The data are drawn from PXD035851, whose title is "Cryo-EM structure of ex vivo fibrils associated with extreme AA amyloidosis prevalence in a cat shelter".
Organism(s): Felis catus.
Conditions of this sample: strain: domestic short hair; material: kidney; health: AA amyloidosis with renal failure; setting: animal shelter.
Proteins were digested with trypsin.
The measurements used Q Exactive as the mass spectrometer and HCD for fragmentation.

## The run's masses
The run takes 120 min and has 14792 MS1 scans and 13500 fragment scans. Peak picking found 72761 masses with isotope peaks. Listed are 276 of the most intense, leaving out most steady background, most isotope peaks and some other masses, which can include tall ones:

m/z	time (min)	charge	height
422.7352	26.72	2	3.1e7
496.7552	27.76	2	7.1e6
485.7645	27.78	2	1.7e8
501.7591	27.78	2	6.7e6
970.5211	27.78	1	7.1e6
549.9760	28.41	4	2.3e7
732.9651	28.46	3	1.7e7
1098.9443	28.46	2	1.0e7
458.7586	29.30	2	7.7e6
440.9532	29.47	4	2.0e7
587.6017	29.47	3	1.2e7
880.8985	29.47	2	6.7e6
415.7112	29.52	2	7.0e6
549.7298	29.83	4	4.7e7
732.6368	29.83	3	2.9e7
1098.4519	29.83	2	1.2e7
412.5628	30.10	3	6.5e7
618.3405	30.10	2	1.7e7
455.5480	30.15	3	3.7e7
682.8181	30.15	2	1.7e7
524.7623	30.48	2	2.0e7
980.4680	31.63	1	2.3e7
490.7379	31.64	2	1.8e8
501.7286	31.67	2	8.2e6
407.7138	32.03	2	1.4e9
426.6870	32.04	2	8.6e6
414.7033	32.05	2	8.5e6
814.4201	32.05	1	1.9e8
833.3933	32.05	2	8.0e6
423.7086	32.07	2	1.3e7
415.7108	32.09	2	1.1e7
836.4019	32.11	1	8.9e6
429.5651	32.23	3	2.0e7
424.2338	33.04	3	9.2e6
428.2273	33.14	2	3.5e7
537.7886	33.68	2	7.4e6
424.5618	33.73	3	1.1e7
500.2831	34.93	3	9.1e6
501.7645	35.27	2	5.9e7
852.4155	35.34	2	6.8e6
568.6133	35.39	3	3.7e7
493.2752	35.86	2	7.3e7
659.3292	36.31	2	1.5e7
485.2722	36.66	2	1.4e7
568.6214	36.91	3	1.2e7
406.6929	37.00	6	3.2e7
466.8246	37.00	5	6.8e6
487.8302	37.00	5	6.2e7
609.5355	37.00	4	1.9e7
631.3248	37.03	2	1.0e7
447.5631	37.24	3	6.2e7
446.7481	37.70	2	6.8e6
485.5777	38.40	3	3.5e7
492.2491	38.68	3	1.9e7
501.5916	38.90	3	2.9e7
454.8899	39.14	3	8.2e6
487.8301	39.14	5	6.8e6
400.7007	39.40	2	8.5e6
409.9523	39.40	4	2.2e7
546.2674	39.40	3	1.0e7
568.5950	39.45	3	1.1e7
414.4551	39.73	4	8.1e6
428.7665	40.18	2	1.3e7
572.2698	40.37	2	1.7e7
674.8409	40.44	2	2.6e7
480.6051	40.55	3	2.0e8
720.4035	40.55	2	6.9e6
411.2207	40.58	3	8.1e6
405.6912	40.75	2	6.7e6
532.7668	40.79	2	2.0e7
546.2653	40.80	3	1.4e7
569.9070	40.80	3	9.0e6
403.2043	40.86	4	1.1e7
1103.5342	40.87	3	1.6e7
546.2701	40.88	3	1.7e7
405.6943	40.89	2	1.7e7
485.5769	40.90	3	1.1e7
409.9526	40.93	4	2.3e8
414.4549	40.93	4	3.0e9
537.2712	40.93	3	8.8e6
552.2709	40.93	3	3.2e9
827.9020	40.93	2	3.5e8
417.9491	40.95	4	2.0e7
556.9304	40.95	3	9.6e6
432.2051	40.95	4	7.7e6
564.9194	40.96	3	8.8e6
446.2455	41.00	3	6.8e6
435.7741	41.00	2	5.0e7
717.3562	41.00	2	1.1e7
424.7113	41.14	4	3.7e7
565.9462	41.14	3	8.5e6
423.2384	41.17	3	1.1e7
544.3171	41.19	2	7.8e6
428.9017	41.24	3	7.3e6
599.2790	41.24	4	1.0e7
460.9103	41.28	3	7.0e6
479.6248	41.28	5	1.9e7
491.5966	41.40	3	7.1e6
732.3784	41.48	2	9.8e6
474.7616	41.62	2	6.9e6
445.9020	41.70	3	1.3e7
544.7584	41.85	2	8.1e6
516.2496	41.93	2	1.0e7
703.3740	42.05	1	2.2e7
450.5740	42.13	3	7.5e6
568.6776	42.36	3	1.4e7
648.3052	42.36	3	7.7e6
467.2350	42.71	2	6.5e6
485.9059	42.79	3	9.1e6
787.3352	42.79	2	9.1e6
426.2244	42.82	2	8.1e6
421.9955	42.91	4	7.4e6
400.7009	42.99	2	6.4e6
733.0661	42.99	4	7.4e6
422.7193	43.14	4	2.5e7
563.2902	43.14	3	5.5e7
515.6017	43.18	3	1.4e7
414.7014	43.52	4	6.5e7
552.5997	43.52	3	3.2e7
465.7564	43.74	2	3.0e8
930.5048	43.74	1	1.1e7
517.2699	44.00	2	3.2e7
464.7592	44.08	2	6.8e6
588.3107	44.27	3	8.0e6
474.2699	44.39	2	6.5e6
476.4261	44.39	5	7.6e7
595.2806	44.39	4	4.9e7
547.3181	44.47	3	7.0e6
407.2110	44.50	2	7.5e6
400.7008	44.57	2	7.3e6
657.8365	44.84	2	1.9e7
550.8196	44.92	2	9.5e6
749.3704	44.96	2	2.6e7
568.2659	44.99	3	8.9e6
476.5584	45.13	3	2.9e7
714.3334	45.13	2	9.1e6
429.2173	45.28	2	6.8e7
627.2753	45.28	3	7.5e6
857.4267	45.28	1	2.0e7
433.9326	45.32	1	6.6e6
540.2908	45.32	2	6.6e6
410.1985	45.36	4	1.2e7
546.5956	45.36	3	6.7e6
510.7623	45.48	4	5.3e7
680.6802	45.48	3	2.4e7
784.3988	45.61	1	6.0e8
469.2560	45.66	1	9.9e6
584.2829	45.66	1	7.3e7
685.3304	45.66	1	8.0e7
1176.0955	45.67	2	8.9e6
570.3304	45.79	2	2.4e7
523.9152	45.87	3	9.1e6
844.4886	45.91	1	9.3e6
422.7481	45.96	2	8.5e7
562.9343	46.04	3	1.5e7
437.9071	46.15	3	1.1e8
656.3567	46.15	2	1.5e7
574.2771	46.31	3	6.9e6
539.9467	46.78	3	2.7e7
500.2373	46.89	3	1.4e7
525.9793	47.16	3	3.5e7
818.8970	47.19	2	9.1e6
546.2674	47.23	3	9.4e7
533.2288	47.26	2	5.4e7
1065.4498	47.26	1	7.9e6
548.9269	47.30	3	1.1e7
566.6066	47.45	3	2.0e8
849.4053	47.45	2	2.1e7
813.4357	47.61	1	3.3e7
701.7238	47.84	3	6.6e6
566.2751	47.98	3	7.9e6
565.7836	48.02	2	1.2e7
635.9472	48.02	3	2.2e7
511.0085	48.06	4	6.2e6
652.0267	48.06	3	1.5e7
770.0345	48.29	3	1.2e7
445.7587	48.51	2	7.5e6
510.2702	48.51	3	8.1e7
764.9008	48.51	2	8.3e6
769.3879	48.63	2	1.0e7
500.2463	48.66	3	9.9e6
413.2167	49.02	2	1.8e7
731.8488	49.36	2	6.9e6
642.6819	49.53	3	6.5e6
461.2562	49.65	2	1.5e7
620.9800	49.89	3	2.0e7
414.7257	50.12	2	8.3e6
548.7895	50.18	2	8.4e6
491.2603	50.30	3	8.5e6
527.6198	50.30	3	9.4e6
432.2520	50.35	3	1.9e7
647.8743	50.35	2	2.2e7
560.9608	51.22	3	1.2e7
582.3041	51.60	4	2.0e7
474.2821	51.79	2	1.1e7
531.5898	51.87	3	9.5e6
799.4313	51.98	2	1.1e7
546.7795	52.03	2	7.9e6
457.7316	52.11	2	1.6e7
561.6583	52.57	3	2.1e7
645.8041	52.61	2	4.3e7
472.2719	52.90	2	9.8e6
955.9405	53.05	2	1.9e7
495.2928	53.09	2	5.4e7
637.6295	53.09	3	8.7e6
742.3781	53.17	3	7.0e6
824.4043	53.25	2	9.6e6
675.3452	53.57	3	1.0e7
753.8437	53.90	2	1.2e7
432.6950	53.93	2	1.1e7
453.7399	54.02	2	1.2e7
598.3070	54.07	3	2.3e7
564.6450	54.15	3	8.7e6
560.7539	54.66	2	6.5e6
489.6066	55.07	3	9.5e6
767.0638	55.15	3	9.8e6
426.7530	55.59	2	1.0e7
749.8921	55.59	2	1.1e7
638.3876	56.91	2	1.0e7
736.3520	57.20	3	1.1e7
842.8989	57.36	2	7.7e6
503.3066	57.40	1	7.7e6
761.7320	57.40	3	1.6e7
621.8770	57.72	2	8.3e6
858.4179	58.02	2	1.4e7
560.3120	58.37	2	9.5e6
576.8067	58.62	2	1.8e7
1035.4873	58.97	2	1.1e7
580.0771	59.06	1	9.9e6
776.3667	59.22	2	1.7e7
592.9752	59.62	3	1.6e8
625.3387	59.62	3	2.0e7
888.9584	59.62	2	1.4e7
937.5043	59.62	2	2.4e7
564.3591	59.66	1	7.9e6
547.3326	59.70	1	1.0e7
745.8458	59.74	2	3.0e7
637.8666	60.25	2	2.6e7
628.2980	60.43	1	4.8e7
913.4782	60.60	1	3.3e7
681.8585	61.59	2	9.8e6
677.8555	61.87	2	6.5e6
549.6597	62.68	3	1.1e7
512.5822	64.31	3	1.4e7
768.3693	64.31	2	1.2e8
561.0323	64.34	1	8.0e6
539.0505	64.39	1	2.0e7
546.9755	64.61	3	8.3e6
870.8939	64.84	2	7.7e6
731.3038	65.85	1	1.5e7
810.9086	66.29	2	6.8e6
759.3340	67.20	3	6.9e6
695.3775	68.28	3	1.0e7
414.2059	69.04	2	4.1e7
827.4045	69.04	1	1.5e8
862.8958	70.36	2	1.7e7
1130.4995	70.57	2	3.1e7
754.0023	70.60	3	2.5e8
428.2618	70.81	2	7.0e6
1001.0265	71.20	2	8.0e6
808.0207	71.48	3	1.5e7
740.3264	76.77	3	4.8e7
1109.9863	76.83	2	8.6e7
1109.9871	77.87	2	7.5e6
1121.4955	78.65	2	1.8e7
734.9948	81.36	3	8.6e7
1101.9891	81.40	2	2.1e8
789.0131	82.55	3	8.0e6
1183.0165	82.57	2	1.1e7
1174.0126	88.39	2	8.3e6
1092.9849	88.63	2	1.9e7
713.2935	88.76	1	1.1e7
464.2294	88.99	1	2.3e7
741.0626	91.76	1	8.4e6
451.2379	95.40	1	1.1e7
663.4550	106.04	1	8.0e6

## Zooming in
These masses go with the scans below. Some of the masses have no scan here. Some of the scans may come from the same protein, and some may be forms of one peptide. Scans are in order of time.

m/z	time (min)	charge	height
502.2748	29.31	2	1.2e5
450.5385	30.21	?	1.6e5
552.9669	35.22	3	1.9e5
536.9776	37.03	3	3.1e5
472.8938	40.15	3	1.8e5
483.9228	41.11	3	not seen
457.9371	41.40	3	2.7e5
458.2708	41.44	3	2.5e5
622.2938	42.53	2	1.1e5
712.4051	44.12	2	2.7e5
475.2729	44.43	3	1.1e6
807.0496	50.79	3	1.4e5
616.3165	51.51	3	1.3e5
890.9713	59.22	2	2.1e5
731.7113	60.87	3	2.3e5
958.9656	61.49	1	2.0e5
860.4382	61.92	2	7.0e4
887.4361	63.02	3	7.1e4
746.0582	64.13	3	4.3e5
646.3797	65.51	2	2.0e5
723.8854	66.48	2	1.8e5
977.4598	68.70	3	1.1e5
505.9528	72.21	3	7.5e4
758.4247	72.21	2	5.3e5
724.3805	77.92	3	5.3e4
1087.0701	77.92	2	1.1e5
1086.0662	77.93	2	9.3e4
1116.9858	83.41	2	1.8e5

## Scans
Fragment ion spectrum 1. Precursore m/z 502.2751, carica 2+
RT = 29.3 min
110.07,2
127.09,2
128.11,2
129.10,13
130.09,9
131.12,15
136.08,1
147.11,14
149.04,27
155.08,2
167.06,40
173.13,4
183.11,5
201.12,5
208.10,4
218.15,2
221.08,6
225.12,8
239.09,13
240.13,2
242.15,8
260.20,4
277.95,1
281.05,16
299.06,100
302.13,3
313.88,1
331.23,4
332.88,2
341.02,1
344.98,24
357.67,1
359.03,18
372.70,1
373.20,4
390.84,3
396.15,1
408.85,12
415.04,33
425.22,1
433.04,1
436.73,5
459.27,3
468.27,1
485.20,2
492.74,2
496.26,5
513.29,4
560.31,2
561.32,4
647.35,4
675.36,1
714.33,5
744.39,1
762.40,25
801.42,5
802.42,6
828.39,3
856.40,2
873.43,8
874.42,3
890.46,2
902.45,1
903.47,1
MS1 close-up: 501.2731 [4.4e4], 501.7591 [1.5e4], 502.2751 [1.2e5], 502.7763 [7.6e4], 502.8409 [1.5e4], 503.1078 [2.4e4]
Marked peaks:
- y1+, 147.11
- y2+, 260.20
- y3+, 331.23
- y5+, 561.32
- y6+, 675.36
- y7+, 762.40
- y8+, 890.46
- b2+, 242.15
- y1-H2O+, 129.10
- y1-NH3+, 130.09
- y7-H2O+, 744.39
- y7-H2O++, 372.70
- y8-NH3+, 873.43
- y8-H2O++, 436.73
- b2-NH3+, 225.12
Match: LQSNTEALK (prob. 0.99)
From: C2 domain-containing protein (MYOF, A0ABI7XJ63)

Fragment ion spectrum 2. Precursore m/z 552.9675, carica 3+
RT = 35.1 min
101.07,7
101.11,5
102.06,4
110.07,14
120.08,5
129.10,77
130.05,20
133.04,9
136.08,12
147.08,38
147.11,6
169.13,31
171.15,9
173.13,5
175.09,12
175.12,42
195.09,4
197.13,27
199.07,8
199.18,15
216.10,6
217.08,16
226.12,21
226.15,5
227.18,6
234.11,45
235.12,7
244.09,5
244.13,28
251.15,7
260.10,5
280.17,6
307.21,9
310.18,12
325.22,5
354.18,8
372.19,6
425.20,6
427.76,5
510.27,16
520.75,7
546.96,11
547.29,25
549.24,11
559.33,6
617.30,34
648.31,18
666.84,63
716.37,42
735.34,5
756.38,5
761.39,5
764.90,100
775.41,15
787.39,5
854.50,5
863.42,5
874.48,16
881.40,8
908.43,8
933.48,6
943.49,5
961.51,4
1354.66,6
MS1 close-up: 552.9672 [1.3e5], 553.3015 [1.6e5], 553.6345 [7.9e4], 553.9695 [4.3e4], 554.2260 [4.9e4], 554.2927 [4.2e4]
Marked peaks:
- y1+, 175.12
- y4+, 559.33
- y4++, 280.17
- y10++, 617.30
- y11++, 666.84
- y12++, 716.37
- y13++, 764.90
- y13+++, 510.27
- b2+, 226.15
- b3+, 325.22
- y13-NH3++, 756.38
- b3-H2O+, 307.21
- a1+, 101.11
- prec-H2O+++, 546.96
- prec-NH3+++, 547.29
- imm(Q), 101.07
- imm(C(cam)), 133.04
Match: KPVVGQC[+57.0215]TIDRLDR (prob. 0.90)
From: C2 domain-containing protein (MYOF, A0ABI7XJ63)

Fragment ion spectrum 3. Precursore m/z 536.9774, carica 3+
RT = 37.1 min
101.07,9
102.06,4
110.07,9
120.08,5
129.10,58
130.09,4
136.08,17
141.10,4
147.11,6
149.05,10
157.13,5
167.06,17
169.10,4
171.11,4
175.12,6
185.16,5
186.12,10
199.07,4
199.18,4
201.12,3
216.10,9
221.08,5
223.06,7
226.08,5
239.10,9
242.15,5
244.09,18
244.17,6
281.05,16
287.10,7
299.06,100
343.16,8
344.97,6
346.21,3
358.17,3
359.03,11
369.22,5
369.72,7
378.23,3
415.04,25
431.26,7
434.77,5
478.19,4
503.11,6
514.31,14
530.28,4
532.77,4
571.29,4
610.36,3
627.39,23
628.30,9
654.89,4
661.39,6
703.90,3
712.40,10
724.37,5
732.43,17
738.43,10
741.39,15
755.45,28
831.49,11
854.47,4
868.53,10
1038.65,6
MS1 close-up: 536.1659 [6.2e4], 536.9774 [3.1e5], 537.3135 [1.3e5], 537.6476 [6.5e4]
Marked peaks:
- y1+, 147.11
- y2+, 244.17
- y4+, 514.31
- y5+, 627.39
- y6+, 755.45
- y6++, 378.23
- y7+, 868.53
- y7++, 434.77
- y9+, 1038.65
- y12++, 654.89
- y13++, 712.40
- b2+, 186.12
- b4+, 358.17
- b6+, 571.29
- b7+, 628.30
- b8+, 741.39
- b9+, 854.47
- y1-H2O+, 129.10
- y1-NH3+, 130.09
- y5-NH3+, 610.36
- y6-NH3+, 738.43
- y6-NH3++, 369.72
- y13-NH3++, 703.90
- b2-NH3+, 169.10
- b8-NH3+, 724.37
- internal-DGN, 287.10
- imm(Q), 101.07
Match: GKDGNVGLIQLNRPK (prob. 0.99)
From: Enoyl-CoA hydratase, mitochondrial (A0ABI7X9J1)
Looks chimeric with: NEVATLTAAGK (2+), giving b2+ 244.09, b3+ 343.16, y4+ 346.21, y8+ 732.43, y9+ 831.49

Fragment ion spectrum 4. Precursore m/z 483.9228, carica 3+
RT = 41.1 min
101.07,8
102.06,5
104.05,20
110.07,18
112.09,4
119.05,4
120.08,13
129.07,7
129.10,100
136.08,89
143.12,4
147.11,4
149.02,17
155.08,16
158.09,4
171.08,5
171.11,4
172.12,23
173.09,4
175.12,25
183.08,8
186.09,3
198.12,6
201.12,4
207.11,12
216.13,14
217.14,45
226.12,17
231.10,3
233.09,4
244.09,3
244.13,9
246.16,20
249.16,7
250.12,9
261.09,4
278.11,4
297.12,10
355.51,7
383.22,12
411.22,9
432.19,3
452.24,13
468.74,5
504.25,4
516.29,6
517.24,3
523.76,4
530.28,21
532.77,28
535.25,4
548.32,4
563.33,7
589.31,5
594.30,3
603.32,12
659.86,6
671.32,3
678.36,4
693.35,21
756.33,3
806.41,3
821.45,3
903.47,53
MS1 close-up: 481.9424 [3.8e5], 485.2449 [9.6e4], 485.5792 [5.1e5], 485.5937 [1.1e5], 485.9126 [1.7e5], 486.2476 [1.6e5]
Marked peaks:
- y1+, 175.12
- y4+, 563.33
- y5+, 678.36
- y6+, 806.41
- y7+, 903.47
- y7++, 452.24
- y8++, 516.29
- y10++, 603.32
- y11++, 659.86
- y1-NH3+, 158.09
- a2+, 217.14
- imm(Q), 101.07
- imm(M), 104.05
- imm(R-NH3), 112.09
- imm(F), 120.08
Match: MLSSKPQDFQIR (prob. 0.99)
From: C2 domain-containing protein (MYOF, A0ABI7XJ63)

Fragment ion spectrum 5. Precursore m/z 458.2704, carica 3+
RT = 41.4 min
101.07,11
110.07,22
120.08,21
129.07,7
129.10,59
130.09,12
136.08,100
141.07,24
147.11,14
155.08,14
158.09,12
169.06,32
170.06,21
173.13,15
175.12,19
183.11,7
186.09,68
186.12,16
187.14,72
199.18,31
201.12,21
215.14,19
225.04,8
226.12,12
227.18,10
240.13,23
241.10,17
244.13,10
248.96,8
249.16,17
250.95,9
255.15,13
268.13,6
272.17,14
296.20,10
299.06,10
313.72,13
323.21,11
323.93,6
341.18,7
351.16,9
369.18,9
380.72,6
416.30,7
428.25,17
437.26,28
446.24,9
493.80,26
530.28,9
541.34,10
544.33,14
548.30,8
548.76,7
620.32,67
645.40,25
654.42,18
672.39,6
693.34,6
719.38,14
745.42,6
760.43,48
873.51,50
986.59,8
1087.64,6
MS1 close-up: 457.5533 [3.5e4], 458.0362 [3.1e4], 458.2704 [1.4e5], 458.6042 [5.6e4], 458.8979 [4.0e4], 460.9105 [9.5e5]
Marked peaks:
- y1+, 147.11
- y3+, 416.30
- y5+, 645.40
- y5++, 323.21
- y6+, 760.43
- y6++, 380.72
- y7+, 873.51
- y7++, 437.26
- y8+, 986.59
- y8++, 493.80
- y9+, 1087.64
- y9++, 544.33
- b2+, 186.09
- y1-H2O+, 129.10
- y1-NH3+, 130.09
- y7-H2O++, 428.25
- b2-NH3+, 169.06
- b3-NH3+, 268.13
- b4-NH3+, 369.18
- a2+, 158.09
- imm(Q), 101.07
Match: ANVTILDTQIRK selected as M+1 (prob. 0.99)
From: C2 domain-containing protein (MYOF, A0ABI7XJ63)

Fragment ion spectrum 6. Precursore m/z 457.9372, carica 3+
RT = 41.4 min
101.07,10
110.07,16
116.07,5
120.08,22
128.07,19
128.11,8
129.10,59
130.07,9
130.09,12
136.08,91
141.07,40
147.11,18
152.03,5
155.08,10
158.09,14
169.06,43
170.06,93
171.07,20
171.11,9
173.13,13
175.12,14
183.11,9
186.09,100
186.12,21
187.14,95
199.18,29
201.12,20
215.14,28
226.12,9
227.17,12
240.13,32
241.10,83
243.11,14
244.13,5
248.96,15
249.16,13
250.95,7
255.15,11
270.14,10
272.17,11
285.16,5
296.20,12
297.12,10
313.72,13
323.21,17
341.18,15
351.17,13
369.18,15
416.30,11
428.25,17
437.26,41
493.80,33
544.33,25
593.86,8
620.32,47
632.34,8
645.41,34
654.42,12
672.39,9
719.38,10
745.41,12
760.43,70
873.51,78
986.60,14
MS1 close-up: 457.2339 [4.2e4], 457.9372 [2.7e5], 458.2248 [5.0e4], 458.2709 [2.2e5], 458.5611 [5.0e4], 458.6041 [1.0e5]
Marked peaks:
- y1+, 147.11
- y3+, 416.30
- y5+, 645.41
- y5++, 323.21
- y6+, 760.43
- y7+, 873.51
- y7++, 437.26
- y8+, 986.60
- y8++, 493.80
- y9++, 544.33
- y10++, 593.86
- b2+, 186.09
- b3+, 285.16
- y1-H2O+, 129.10
- y1-NH3+, 130.09
- y7-H2O++, 428.25
- b2-NH3+, 169.06
- b4-NH3+, 369.18
- a2+, 158.09
- imm(Q), 101.07
Match: ANVTILDTQIRK (prob. 0.99)
From: C2 domain-containing protein (MYOF, A0ABI7XJ63)

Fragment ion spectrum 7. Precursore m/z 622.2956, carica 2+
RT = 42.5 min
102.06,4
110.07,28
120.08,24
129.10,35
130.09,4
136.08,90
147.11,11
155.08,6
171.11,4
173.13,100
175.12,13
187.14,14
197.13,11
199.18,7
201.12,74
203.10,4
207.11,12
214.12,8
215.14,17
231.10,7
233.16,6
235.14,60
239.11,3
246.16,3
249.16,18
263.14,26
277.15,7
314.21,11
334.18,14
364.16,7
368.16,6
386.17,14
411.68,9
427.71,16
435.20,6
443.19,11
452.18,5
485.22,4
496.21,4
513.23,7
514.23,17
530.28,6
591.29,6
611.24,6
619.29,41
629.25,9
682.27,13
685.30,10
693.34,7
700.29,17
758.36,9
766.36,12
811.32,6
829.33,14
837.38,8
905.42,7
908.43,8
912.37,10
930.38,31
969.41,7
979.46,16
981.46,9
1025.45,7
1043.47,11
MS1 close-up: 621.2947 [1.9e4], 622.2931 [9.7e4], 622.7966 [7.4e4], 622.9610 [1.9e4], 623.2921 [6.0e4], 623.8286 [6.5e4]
Marked peaks:
- y3+, 386.17
- y4+, 443.19
- y5+, 514.23
- y6+, 629.25
- y7+, 700.29
- y8+, 829.33
- y9+, 930.38
- y10+, 1043.47
- b2+, 201.12
- b3+, 314.21
- y2-H2O+, 231.10
- y3-H2O+, 368.16
- y5-H2O+, 496.21
- y6-H2O+, 611.24
- y7-H2O+, 682.27
- y8-H2O+, 811.32
- y9-H2O+, 912.37
- y10-H2O+, 1025.45
- y10-H2O++, 513.23
- a2+, 173.13
- internal-LT-CO, 187.14
- internal-LT-H2O, 197.13
- internal-LT, 215.14
- internal-HT, 239.11
- imm(E), 102.06
- imm(H), 110.07
Match: SLLTEADAGHTE (prob. 0.99)
From: C2 domain-containing protein (MYOF, A0ABI7XJ63)

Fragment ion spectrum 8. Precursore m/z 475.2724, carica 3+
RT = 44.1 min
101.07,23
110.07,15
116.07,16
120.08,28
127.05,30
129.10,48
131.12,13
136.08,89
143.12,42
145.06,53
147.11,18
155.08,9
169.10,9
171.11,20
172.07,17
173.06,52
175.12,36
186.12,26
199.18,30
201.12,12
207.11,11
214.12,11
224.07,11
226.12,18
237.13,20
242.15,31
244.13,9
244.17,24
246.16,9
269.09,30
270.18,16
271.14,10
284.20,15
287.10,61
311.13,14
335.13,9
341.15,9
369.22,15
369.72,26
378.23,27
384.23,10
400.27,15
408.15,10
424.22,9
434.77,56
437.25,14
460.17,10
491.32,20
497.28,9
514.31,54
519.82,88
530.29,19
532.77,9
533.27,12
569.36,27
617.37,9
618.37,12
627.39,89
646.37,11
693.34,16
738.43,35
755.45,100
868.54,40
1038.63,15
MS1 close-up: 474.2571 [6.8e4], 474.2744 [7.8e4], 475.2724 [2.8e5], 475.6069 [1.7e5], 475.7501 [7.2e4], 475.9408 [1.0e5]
Relative to scan 3, this peptide measures about 185.12 Da lighter. Shared peaks include scan 3's y2+, y4+, y5+, y6+, y6++, y7+, y7++ and y9+. Shifted by that mass: that scan's b4+ to 173.06 (b2+ here).
Marked peaks:
- y1+, 147.11
- y2+, 244.17
- y3+, 400.27
- y4+, 514.31
- y5+, 627.39
- y6+, 755.45
- y6++, 378.23
- y7+, 868.54
- y7++, 434.77
- y8++, 491.32
- y9+, 1038.63
- y9++, 519.82
- y10++, 569.36
- b2+, 173.06
- b3+, 287.10
- y1-H2O+, 129.10
- y4-NH3+, 497.28
- y6-NH3+, 738.43
- y6-NH3++, 369.72
- b3-H2O+, 269.09
- a2+, 145.06
- internal-GL-CO, 143.12
- internal-GL, 171.11
- internal-GN, 172.07
- internal-NV-CO, 186.12
- internal-NV, 214.12
- internal-IQ, 242.15
- internal-VGL, 270.18
- internal-GNV, 271.14
- internal-GLI, 284.20
- imm(Q), 101.07
Match: DGNVGLIQLNRPK (prob. 0.99)
From: Enoyl-CoA hydratase, mitochondrial (A0ABI7X9J1)

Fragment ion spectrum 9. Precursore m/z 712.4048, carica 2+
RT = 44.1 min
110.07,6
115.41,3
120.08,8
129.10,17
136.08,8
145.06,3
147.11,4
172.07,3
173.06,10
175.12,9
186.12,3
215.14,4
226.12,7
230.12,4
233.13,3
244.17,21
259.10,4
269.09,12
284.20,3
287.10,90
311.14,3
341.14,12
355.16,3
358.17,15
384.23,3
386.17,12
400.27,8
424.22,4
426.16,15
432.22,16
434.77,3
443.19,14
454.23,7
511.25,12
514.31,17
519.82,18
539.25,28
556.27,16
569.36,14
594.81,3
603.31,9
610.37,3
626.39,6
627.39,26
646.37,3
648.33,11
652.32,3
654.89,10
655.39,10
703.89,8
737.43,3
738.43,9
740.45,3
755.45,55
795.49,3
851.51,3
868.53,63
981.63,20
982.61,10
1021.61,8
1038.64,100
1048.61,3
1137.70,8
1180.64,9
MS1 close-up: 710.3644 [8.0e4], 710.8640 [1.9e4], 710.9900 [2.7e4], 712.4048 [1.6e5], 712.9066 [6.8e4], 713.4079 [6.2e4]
The same neutral mass as scan 8, in a different charge state and at about the same time. Shared peaks include scan 8's y4+, y5+, y6+, y7+, y7++, y9+, y9++ and y10++.
Marked peaks:
- y1+, 147.11
- y2+, 244.17
- y3+, 400.27
- y4+, 514.31
- y5+, 627.39
- y6+, 755.45
- y7+, 868.53
- y7++, 434.77
- y8+, 981.63
- y9+, 1038.64
- y9++, 519.82
- y10+, 1137.70
- y10++, 569.36
- y12++, 654.89
- b2+, 173.06
- b3+, 287.10
- b4+, 386.17
- b5+, 443.19
- b6+, 556.27
- b11+, 1180.64
- y1-H2O+, 129.10
- y5-NH3+, 610.37
- y6-NH3+, 738.43
- y7-NH3+, 851.51
- y9-NH3+, 1021.61
- y12-NH3++, 646.37
- b3-H2O+, 269.09
- b5-NH3+, 426.16
- b6-NH3+, 539.25
- b7-NH3+, 652.32
- a2+, 145.06
- a3+, 259.10
- a4+, 358.17
- prec-NH3++, 703.89
- internal-GN, 172.07
- internal-GLI, 284.20
Match: DGNVGLIQLNRPK (prob. 0.99)
From: Enoyl-CoA hydratase, mitochondrial (A0ABI7X9J1)

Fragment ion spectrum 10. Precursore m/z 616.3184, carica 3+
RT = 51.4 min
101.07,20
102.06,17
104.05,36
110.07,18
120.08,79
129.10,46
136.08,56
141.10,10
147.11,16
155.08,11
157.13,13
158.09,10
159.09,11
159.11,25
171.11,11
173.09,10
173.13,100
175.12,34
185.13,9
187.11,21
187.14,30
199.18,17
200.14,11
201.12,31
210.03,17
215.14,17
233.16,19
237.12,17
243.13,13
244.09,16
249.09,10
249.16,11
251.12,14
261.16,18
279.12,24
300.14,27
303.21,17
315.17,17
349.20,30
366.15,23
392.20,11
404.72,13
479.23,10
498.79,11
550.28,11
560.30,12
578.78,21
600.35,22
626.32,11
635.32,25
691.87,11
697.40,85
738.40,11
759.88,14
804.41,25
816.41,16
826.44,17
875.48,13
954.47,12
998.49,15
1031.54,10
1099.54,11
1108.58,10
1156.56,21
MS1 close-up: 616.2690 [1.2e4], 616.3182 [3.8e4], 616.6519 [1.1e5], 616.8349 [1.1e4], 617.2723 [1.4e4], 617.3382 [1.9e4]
Marked peaks:
- y1+, 175.12
- y2+, 303.21
- y5+, 600.35
- y6+, 697.40
- y6++, 349.20
- y7+, 826.44
- y9+, 998.49
- y10+, 1099.54
- y10++, 550.28
- y11+, 1156.56
- y11++, 578.78
- y12++, 635.32
- y13++, 691.87
- b2+, 187.11
- y1-NH3+, 158.09
- y7-H2O++, 404.72
- y12-H2O++, 626.32
- b3-H2O+, 300.14
- b5-H2O+, 560.30
- a2+, 159.11
- internal-LG, 171.11
- internal-FI-CO, 233.16
- internal-MF-CO, 251.12
- internal-FI, 261.16
- internal-MF, 279.12
- internal-SMF, 366.15
- internal-MFI, 392.20
- internal-SMFI, 479.23
- imm(E), 102.06
- imm(M), 104.05
- imm(F), 120.08
Match: VSMFILGTGDEPPAEKR (prob. 0.99)
From: C2 domain-containing protein (MYOF, A0ABI7XJ63)

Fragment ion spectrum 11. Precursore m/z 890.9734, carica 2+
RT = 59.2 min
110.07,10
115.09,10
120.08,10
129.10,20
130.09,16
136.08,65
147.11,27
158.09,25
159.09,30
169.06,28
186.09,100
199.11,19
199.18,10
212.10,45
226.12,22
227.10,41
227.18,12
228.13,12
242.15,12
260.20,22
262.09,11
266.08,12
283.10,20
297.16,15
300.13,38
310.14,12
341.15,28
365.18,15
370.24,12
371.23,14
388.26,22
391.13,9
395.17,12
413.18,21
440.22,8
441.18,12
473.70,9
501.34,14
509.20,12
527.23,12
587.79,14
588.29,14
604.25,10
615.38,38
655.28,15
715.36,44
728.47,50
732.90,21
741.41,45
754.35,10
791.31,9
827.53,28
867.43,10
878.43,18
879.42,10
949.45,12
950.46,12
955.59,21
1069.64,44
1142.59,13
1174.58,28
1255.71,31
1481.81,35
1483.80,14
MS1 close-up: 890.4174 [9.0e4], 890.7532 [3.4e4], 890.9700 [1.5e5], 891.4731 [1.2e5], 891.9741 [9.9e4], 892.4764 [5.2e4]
Marked peaks:
- y1+, 147.11
- y2+, 260.20
- y3+, 388.26
- y4+, 501.34
- y5+, 615.38
- y6+, 728.47
- y7+, 827.53
- y8+, 955.59
- y9+, 1069.64
- y10+, 1255.71
- y12+, 1481.81
- y12++, 741.41
- b2+, 186.09
- b3+, 300.13
- y1-H2O+, 129.10
- y1-NH3+, 130.09
- y3-H2O+, 370.24
- y3-NH3+, 371.23
- y12-NH3++, 732.90
- b2-NH3+, 169.06
- b3-NH3+, 283.10
- b5-NH3+, 509.20
- a2+, 158.09
- internal-PE-CO, 199.11
- internal-NP, 212.10
- internal-PE, 227.10
- internal-QV, 228.13
- internal-LQ, 242.15
- internal-NPE, 341.15
- internal-PEW-H2O, 395.17
- internal-PEW, 413.18
- internal-NPEW, 527.23
- internal-PEWNQ, 655.28
- internal-PEWNQV, 754.35
- imm(W), 159.09
Match: NANPEWNQVINLQIK (prob. 0.99)
From: C2 domain-containing protein (MYOF, A0ABI7XJ63)

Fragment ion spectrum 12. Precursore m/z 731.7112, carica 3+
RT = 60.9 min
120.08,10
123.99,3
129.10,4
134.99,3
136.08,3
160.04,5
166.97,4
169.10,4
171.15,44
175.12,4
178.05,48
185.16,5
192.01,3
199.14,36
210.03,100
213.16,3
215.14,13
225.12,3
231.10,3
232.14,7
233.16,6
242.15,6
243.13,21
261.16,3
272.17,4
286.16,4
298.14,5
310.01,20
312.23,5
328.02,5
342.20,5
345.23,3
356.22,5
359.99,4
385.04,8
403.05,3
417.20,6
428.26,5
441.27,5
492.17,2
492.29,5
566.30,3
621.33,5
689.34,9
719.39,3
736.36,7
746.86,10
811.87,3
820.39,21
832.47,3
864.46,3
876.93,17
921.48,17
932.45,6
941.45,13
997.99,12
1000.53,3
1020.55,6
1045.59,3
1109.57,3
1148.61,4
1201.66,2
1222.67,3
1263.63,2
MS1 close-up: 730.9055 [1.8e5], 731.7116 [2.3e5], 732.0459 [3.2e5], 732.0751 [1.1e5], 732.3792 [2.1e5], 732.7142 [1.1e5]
Marked peaks:
- y1+, 175.12
- y2+, 232.14
- y3+, 345.23
- y4+, 492.29
- y5+, 621.33
- y6+, 736.36
- y7+, 864.46
- y8+, 921.48
- y9+, 1020.55
- y10+, 1148.61
- y11+, 1263.63
- y12++, 689.34
- y13++, 746.86
- y14++, 820.39
- y15++, 876.93
- y16++, 941.45
- y17++, 997.99
- b2+, 199.14
- b3+, 312.23
- b4+, 441.27
- y10-NH3++, 566.30
- y14-NH3++, 811.87
- y16-H2O++, 932.45
- a2+, 171.15
- internal-VI-CO, 185.16
- internal-VI, 213.16
- internal-IE-CO, 215.14
- internal-IE-H2O, 225.12
- internal-LF-CO, 233.16
- internal-IE, 243.13
- internal-LF, 261.16
- internal-VIE, 342.20
- internal-IEL, 356.22
- internal-FDND, 492.17
- imm(F), 120.08
Match: VVIELFDNDQVGKDEFLGR (prob. 0.99)
From: C2 domain-containing protein (MYOF, A0ABI7XJ63)

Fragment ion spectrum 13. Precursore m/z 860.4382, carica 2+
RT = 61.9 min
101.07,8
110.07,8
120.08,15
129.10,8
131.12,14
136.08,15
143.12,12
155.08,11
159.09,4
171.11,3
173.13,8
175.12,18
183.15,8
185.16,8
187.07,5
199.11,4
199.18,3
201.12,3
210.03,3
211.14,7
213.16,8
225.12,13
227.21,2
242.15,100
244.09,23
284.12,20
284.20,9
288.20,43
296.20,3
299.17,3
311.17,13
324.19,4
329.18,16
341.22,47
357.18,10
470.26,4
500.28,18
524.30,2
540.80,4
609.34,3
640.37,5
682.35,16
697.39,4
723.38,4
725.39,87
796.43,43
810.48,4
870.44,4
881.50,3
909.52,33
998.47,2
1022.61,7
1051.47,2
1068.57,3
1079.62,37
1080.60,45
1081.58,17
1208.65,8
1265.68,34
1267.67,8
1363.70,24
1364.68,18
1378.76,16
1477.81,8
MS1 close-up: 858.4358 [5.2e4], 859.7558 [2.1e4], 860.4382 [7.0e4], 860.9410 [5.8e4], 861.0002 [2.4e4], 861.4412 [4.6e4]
Marked peaks:
- y1+, 175.12
- y2+, 288.20
- y5+, 609.34
- y6+, 723.38
- y7+, 870.44
- y9++, 540.80
- y12+, 1363.70
- y12++, 682.35
- b2+, 187.07
- b3+, 244.09
- b4+, 357.18
- a4+, 329.18
- internal-PGE, 284.12
- imm(F), 120.08
- imm(Y), 136.08
Match: ADGIPGEPLFNYASIR (prob. 0.99)
From: EGF domain-specific O-linked N-acetylglucosamine transferase (EOGT, A0ABI7W5S2)
Looks chimeric with: LQVLGEGLLAPQPDLR (2+), giving b2+ 242.15, b3+ 341.22, y4+ 500.28, b6+ 640.37, y6+ 725.39, y7+ 796.43, b8+ 810.48, y8+ 909.52, y10+ 1079.62, y12+ 1265.68, y13+ 1378.76

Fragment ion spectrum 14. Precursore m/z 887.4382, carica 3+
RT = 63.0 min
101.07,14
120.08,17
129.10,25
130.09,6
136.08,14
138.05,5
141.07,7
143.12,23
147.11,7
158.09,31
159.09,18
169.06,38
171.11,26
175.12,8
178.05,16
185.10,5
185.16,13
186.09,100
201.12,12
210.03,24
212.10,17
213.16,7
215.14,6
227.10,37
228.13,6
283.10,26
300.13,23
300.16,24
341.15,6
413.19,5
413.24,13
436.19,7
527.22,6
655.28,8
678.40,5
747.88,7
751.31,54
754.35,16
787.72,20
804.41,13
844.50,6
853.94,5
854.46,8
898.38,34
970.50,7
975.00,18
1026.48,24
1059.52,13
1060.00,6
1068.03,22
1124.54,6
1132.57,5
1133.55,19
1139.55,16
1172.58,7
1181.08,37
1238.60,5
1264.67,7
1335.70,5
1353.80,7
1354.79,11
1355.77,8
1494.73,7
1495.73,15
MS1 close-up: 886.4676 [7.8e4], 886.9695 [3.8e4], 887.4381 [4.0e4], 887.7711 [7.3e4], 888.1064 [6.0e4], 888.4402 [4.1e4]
Against scan 11, this peptide measures about 879.36 Da heavier. Shared peaks include that scan's b2+, b3+ and y1+. Moved by the same mass, divided by the ion's charge: that scan's y2+ to 1139.55 (y9+ here), y5+ to 1494.73 (y12+ here), y12++ to 1181.08 (y19++ here).
Marked peaks:
- y1+, 147.11
- y3+, 436.19
- y6+, 751.31
- y7+, 898.38
- y8+, 1026.48
- y9+, 1139.55
- y12+, 1494.73
- y12++, 747.88
- y13++, 804.41
- y14++, 853.94
- y16++, 975.00
- y17++, 1068.03
- y18++, 1132.57
- y19++, 1181.08
- y19+++, 787.72
- b2+, 186.09
- b3+, 300.13
- y1-H2O+, 129.10
- y1-NH3+, 130.09
- y17-NH3++, 1059.52
- y19-NH3++, 1172.58
- b2-NH3+, 169.06
- b3-NH3+, 283.10
- a2+, 158.09
- internal-VI-CO, 185.16
- internal-NP, 212.10
- internal-VI, 213.16
- internal-PE, 227.10
- internal-QV, 228.13
- internal-NPE, 341.15
- internal-NPEW, 527.22
- internal-PEWNQ, 655.28
- internal-PEWNQV, 754.35
- imm(Q), 101.07
- imm(F), 120.08
- imm(W), 159.09
Match: NANPEWNQVINLQIKFPSMC[+57.0215]EK (prob. 0.99)
From: C2 domain-containing protein (MYOF, A0ABI7XJ63)

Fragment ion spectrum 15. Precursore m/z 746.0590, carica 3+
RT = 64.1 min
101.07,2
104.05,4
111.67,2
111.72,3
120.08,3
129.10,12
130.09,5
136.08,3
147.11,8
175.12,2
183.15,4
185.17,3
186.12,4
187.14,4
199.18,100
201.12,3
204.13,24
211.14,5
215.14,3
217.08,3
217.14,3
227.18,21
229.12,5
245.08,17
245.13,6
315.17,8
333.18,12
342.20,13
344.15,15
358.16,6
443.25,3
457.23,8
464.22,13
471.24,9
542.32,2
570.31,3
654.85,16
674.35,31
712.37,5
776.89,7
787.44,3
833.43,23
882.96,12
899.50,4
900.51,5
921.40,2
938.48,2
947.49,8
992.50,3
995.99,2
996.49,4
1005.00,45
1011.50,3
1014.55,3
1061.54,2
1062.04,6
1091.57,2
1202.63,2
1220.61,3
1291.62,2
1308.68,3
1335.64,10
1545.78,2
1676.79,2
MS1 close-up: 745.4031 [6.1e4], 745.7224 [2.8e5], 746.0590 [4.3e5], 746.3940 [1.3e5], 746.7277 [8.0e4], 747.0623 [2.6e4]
Marked peaks:
- y1+, 147.11
- y2+, 204.13
- y3+, 333.18
- y4+, 464.22
- y6+, 674.35
- y7+, 787.44
- y11++, 654.85
- y12++, 712.37
- y13++, 776.89
- y14++, 833.43
- y15++, 882.96
- y16++, 947.49
- y17++, 1005.00
- y18++, 1061.54
- b2+, 227.18
- b3+, 342.20
- b5+, 570.31
- y1-H2O+, 129.10
- y1-NH3+, 130.09
- y2-H2O+, 186.12
- y3-H2O+, 315.17
- y16-H2O++, 938.48
- y17-H2O++, 995.99
- y17-NH3++, 996.49
- a2+, 199.18
- a5+, 542.32
- internal-LP-CO, 183.15
- internal-TL-CO, 187.14
- internal-ID-CO, 201.12
- internal-LP, 211.14
- internal-TL, 215.14
- internal-DT, 217.08
- internal-LM-CO, 217.14
- internal-ID, 229.12
- internal-DE, 245.08
- internal-LM, 245.13
- internal-DEV, 344.15
- internal-IDE, 358.16
- internal-IDEV, 457.23
- imm(M), 104.05
- imm(Y), 136.08
- y18++ isotope, 1062.04
Match: LIDEVIEDTRYTLPLMEGK selected as M+1 (prob. 0.99)
From: C2 domain-containing protein (MYOF, A0ABI7XJ63)

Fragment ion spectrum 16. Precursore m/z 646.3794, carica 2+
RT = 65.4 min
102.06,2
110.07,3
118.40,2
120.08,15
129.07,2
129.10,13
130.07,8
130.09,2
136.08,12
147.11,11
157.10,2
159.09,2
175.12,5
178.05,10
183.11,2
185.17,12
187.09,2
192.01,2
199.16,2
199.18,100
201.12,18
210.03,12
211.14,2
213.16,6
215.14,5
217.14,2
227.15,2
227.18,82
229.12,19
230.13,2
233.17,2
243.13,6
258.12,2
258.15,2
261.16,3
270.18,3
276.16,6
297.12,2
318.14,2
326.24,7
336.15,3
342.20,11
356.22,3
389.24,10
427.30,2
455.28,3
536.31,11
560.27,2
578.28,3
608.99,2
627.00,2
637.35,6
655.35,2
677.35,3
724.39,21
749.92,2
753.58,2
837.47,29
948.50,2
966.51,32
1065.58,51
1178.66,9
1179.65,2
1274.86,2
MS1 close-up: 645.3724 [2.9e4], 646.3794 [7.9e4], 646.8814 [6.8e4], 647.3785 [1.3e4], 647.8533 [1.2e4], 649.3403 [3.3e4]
Marked peaks:
- y1+, 147.11
- y2+, 276.16
- y3+, 389.24
- y4+, 536.31
- y5+, 637.35
- y6+, 724.39
- y7+, 837.47
- y8+, 966.51
- y9+, 1065.58
- y10+, 1178.66
- b2+, 227.18
- b3+, 326.24
- b4+, 455.28
- y1-H2O+, 129.10
- y1-NH3+, 130.09
- y2-H2O+, 258.15
- y8-H2O+, 948.50
- a2+, 199.18
- internal-LS-H2O, 183.11
- internal-LV-CO, 185.17
- internal-LS, 201.12
- internal-LV, 213.16
- internal-EL-CO, 215.14
- internal-VE, 229.12
- internal-FL-CO, 233.17
- internal-EL, 243.13
- internal-FL, 261.16
- internal-STF-H2O, 318.14
- internal-STF, 336.15
- internal-LVE, 342.20
- imm(E), 102.06
- imm(F), 120.08
Match: ILVELSTFLEK (prob. 0.99)
From: C2 domain-containing protein (MYOF, A0ABI7XJ63)

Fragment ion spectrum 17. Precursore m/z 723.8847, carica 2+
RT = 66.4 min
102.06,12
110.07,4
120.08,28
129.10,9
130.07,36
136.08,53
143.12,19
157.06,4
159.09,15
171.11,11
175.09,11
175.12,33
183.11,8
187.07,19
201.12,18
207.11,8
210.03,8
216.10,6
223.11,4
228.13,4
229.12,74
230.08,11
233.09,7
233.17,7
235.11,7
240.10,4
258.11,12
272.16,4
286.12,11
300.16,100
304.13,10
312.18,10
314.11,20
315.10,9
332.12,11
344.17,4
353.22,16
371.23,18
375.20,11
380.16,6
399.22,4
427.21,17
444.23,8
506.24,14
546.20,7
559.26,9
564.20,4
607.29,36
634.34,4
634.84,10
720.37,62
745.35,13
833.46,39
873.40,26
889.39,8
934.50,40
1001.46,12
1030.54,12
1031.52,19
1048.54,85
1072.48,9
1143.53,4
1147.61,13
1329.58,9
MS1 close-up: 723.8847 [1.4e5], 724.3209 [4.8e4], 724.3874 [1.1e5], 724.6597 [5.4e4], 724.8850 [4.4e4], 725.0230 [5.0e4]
Marked peaks:
- y1+, 175.12
- y3+, 375.20
- y4+, 506.24
- y5+, 607.29
- y6+, 720.37
- y7+, 833.46
- y8+, 934.50
- y9+, 1048.54
- y10+, 1147.61
- b2+, 229.12
- b3+, 300.16
- b4+, 399.22
- y9-H2O+, 1030.54
- y9-NH3+, 1031.52
- a2+, 201.12
- a3+, 272.16
- a4+, 371.23
- internal-AV-CO, 143.12
- internal-AV, 171.11
- internal-DA, 187.07
- internal-NT, 216.10
- internal-TM, 233.09
- internal-MAE, 332.12
- imm(E), 102.06
Match: LDAVNTLLTMAER (prob. 0.99)
From: C2 domain-containing protein (MYOF, A0ABI7XJ63)

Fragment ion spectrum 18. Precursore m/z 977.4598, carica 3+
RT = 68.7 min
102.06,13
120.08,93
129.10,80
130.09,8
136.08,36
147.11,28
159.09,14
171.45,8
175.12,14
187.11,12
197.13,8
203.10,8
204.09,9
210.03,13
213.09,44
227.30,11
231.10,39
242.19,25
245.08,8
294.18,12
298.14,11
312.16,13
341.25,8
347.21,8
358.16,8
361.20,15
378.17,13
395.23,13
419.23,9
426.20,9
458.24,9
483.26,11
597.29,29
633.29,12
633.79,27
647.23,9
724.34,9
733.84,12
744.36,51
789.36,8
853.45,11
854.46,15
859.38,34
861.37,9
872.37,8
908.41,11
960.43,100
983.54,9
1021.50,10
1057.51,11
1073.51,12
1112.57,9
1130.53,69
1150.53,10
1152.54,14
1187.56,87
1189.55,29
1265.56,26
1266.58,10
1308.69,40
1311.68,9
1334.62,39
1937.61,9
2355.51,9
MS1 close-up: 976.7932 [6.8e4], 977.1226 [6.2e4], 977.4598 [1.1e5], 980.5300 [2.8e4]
Marked peaks:
- y1+, 147.11
- y2+, 294.18
- y3+, 395.23
- y5+, 597.29
- y6+, 744.36
- y7+, 859.38
- y8+, 960.43
- y9+, 1073.51
- y10+, 1130.53
- y11+, 1187.56
- y12+, 1334.62
- b2+, 242.19
- b3+, 341.25
- b7+, 908.41
- b8+, 1021.50
- b9+, 1150.53
- b10+, 1265.56
- b10++, 633.29
- y1-H2O+, 129.10
- y1-NH3+, 130.09
- b12-H2O++, 724.34
- b13-NH3++, 789.36
- internal-TE-CO, 203.10
- internal-TE-H2O, 213.09
- internal-TE, 231.10
- internal-ED, 245.08
- internal-LED, 358.16
- internal-VYD, 378.17
- imm(E), 102.06
- imm(F), 120.08
- imm(Y), 136.08
Match: LKVYDC[+57.0215]ELEDVTEFGGLTDFSDTFK selected as M+2 (prob. 0.99)
From: C2 domain-containing protein (MYOF, A0ABI7XJ63)

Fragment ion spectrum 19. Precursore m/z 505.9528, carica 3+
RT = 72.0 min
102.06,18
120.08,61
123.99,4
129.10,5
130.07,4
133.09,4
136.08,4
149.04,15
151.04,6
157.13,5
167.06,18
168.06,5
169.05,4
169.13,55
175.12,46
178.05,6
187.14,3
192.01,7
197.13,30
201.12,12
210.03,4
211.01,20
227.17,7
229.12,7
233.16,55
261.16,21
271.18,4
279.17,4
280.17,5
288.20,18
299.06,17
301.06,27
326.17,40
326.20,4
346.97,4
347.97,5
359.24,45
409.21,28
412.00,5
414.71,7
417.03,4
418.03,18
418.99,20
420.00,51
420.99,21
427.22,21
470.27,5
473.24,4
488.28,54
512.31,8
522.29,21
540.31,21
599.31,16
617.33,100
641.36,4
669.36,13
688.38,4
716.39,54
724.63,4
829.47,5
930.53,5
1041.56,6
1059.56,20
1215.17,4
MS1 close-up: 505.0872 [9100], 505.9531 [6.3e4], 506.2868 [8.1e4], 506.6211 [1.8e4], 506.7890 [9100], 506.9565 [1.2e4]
Marked peaks:
- y1+, 175.12
- y2+, 288.20
- y3+, 359.24
- y4+, 488.28
- y5+, 617.33
- y6+, 716.39
- y7+, 829.47
- y8+, 930.53
- y9+, 1059.56
- b2+, 261.16
- y2-NH3+, 271.18
- y4-H2O+, 470.27
- y5-H2O+, 599.31
- y9-H2O+, 1041.56
- b6-H2O+, 669.36
- a2+, 233.16
- internal-PV-CO, 169.13
- internal-PV, 197.13
- internal-VE-CO, 201.12
- internal-VE, 229.12
- internal-PVE, 326.17
- internal-PVET, 427.22
- internal-FPVE, 473.24
- internal-PVETL, 540.31
- imm(E), 102.06
- imm(F), 120.08
Match: IFPVETLVEEAIR (prob. 0.99)
From: Enoyl-CoA hydratase, mitochondrial (A0ABI7X9J1)

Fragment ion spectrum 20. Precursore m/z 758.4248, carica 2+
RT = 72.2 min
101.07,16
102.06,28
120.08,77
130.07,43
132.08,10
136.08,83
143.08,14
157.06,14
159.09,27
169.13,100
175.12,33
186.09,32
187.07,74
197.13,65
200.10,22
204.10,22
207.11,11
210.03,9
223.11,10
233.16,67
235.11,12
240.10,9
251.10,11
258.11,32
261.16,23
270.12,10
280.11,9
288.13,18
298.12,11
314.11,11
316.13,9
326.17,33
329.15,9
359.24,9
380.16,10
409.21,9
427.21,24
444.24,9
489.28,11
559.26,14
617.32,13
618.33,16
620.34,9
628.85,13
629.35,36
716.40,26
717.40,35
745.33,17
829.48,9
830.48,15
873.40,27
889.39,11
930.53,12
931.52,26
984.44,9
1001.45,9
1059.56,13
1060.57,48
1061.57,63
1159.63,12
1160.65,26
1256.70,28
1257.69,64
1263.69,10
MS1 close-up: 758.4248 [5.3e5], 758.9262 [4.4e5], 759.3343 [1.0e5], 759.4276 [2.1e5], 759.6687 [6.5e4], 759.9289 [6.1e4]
The same neutral mass as scan 19, at another charge and at about the same time. The peaks in common include scan 19's b2+, y1+, y3+, y5+, y6+, y7+, y8+ and y9+.
Marked peaks:
- y1+, 175.12
- y3+, 359.24
- y5+, 617.32
- y6+, 716.40
- y7+, 829.48
- y8+, 930.53
- y9+, 1059.56
- b2+, 261.16
- a2+, 233.16
- imm(E), 102.06
- imm(F), 120.08
Match: IFPVETLVEEAIR (prob. 0.99)
From: Enoyl-CoA hydratase, mitochondrial (A0ABI7X9J1)

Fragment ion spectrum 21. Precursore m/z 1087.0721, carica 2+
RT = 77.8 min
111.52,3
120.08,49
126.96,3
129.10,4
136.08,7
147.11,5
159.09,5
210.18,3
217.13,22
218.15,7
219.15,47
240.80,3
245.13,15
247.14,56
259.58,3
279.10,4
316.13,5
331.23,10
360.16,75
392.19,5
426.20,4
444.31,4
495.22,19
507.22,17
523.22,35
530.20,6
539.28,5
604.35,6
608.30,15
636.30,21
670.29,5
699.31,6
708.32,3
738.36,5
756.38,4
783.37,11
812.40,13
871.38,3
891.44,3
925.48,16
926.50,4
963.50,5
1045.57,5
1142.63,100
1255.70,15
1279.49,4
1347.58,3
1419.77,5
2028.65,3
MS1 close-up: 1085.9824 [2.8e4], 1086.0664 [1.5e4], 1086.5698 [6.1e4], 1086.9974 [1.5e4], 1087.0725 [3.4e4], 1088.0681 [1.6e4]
Marked peaks:
- y1+, 147.11
- y2+, 218.15
- y3+, 331.23
- y4+, 444.31
- y5+, 604.35
- y9+, 1045.57
- y10+, 1142.63
- y11+, 1255.70
- b2+, 247.14
- y1-H2O+, 129.10
- a2+, 219.15
- internal-FP-CO, 217.13
- internal-FP, 245.13
- internal-DY, 279.10
- internal-PFD, 360.16
- internal-FPFD, 507.22
- internal-PFDY, 523.22
- internal-PAEQL, 539.28
- internal-PFDYL, 636.30
- internal-PAEQLC[+57.0215], 699.31
- imm(F), 120.08
- imm(Y), 136.08
Match: FVFPFDYLPAEQLC[+57.0215]IIAK selected as M+2 (prob. 0.99)
From: C2 domain-containing protein (MYOF, A0ABI7XJ63)

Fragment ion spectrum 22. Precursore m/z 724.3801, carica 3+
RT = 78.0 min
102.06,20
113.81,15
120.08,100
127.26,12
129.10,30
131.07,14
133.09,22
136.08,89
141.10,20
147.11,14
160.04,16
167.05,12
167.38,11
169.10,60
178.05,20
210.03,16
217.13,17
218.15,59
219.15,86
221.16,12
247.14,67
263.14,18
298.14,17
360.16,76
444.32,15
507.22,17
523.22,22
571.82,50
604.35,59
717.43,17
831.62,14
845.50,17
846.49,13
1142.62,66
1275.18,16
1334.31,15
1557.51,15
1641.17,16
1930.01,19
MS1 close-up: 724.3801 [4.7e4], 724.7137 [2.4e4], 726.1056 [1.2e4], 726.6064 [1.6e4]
Marked peaks:
- y1+, 147.11
- y2+, 218.15
- y4+, 444.32
- y5+, 604.35
- y6+, 717.43
- y7+, 845.50
- y10+, 1142.62
- y10++, 571.82
- b2+, 247.14
- y1-H2O+, 129.10
- a2+, 219.15
- internal-PA-CO, 141.10
- internal-PA, 169.10
- internal-PAE, 298.14
- internal-PFD, 360.16
- internal-FPFD, 507.22
- internal-PFDY, 523.22
- imm(E), 102.06
- imm(F), 120.08
- imm(Y), 136.08
Match: FVFPFDYLPAEQLC[+57.0215]IIAK (prob. 0.90)
From: C2 domain-containing protein (MYOF, A0ABI7XJ63)

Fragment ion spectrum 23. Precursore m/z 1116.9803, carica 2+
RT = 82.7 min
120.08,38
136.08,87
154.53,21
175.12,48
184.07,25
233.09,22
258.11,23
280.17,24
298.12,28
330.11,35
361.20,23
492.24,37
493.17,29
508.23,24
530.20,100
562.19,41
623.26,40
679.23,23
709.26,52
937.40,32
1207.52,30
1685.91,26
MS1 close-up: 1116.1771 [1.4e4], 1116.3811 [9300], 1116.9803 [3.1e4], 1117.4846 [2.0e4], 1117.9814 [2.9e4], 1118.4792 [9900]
Marked peaks: none made
Match: unidentified

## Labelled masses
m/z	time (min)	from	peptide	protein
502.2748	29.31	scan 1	LQSNTEALK	MYOF
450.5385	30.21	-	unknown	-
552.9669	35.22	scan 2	KPVVGQC[+57.0215]TIDRLDR	MYOF
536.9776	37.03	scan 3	GKDGNVGLIQLNRPK	Enoyl-CoA hydratase, mitochondrial (A0ABI7X9J1)
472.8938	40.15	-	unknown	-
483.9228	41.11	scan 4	MLSSKPQDFQIR	MYOF
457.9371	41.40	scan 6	ANVTILDTQIRK	MYOF
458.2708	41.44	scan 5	ANVTILDTQIRK selected as M+1	MYOF
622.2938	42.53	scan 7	SLLTEADAGHTE	MYOF
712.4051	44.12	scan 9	DGNVGLIQLNRPK	Enoyl-CoA hydratase, mitochondrial (A0ABI7X9J1)
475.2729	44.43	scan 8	DGNVGLIQLNRPK	Enoyl-CoA hydratase, mitochondrial (A0ABI7X9J1)
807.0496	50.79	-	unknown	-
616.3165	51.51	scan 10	VSMFILGTGDEPPAEKR	MYOF
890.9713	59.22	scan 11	NANPEWNQVINLQIK	MYOF
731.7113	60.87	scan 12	VVIELFDNDQVGKDEFLGR	MYOF
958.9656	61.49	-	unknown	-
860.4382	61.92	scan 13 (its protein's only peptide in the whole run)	ADGIPGEPLFNYASIR	EOGT (rests on one peptide)
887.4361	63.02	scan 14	NANPEWNQVINLQIKFPSMC[+57.0215]EK	MYOF
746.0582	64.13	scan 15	LIDEVIEDTRYTLPLMEGK selected as M+1	MYOF
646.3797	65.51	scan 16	ILVELSTFLEK	MYOF
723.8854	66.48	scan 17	LDAVNTLLTMAER	MYOF
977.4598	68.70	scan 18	LKVYDC[+57.0215]ELEDVTEFGGLTDFSDTFK selected as M+2	MYOF
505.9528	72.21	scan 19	IFPVETLVEEAIR	Enoyl-CoA hydratase, mitochondrial (A0ABI7X9J1)
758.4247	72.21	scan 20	IFPVETLVEEAIR	Enoyl-CoA hydratase, mitochondrial (A0ABI7X9J1)
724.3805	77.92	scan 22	FVFPFDYLPAEQLC[+57.0215]IIAK	MYOF
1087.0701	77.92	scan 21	FVFPFDYLPAEQLC[+57.0215]IIAK selected as M+2	MYOF
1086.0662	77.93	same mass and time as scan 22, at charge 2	FVFPFDYLPAEQLC[+57.0215]IIAK	MYOF
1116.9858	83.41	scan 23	unknown	-

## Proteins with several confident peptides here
- Scans 1, 2, 4, 5, 6, 7, 10, 11, 12, 14, 15, 16, 17, 18, 21 and 22: 14 peptides of C2 domain-containing protein (MYOF, A0ABI7XJ63). These scans cover residues 191-202, 318-334, 416-437, 537-547, 654-675, 694-724, 918-929, 1211-1229, 1386-1399, 1497-1521 and 1867-1884 of its 2080 residues.
- Scans 3, 8, 9, 19 and 20: 3 peptides of Enoyl-CoA hydratase, mitochondrial (A0ABI7X9J1). These scans cover residues 266-280 and 436-448 of its 514 residues.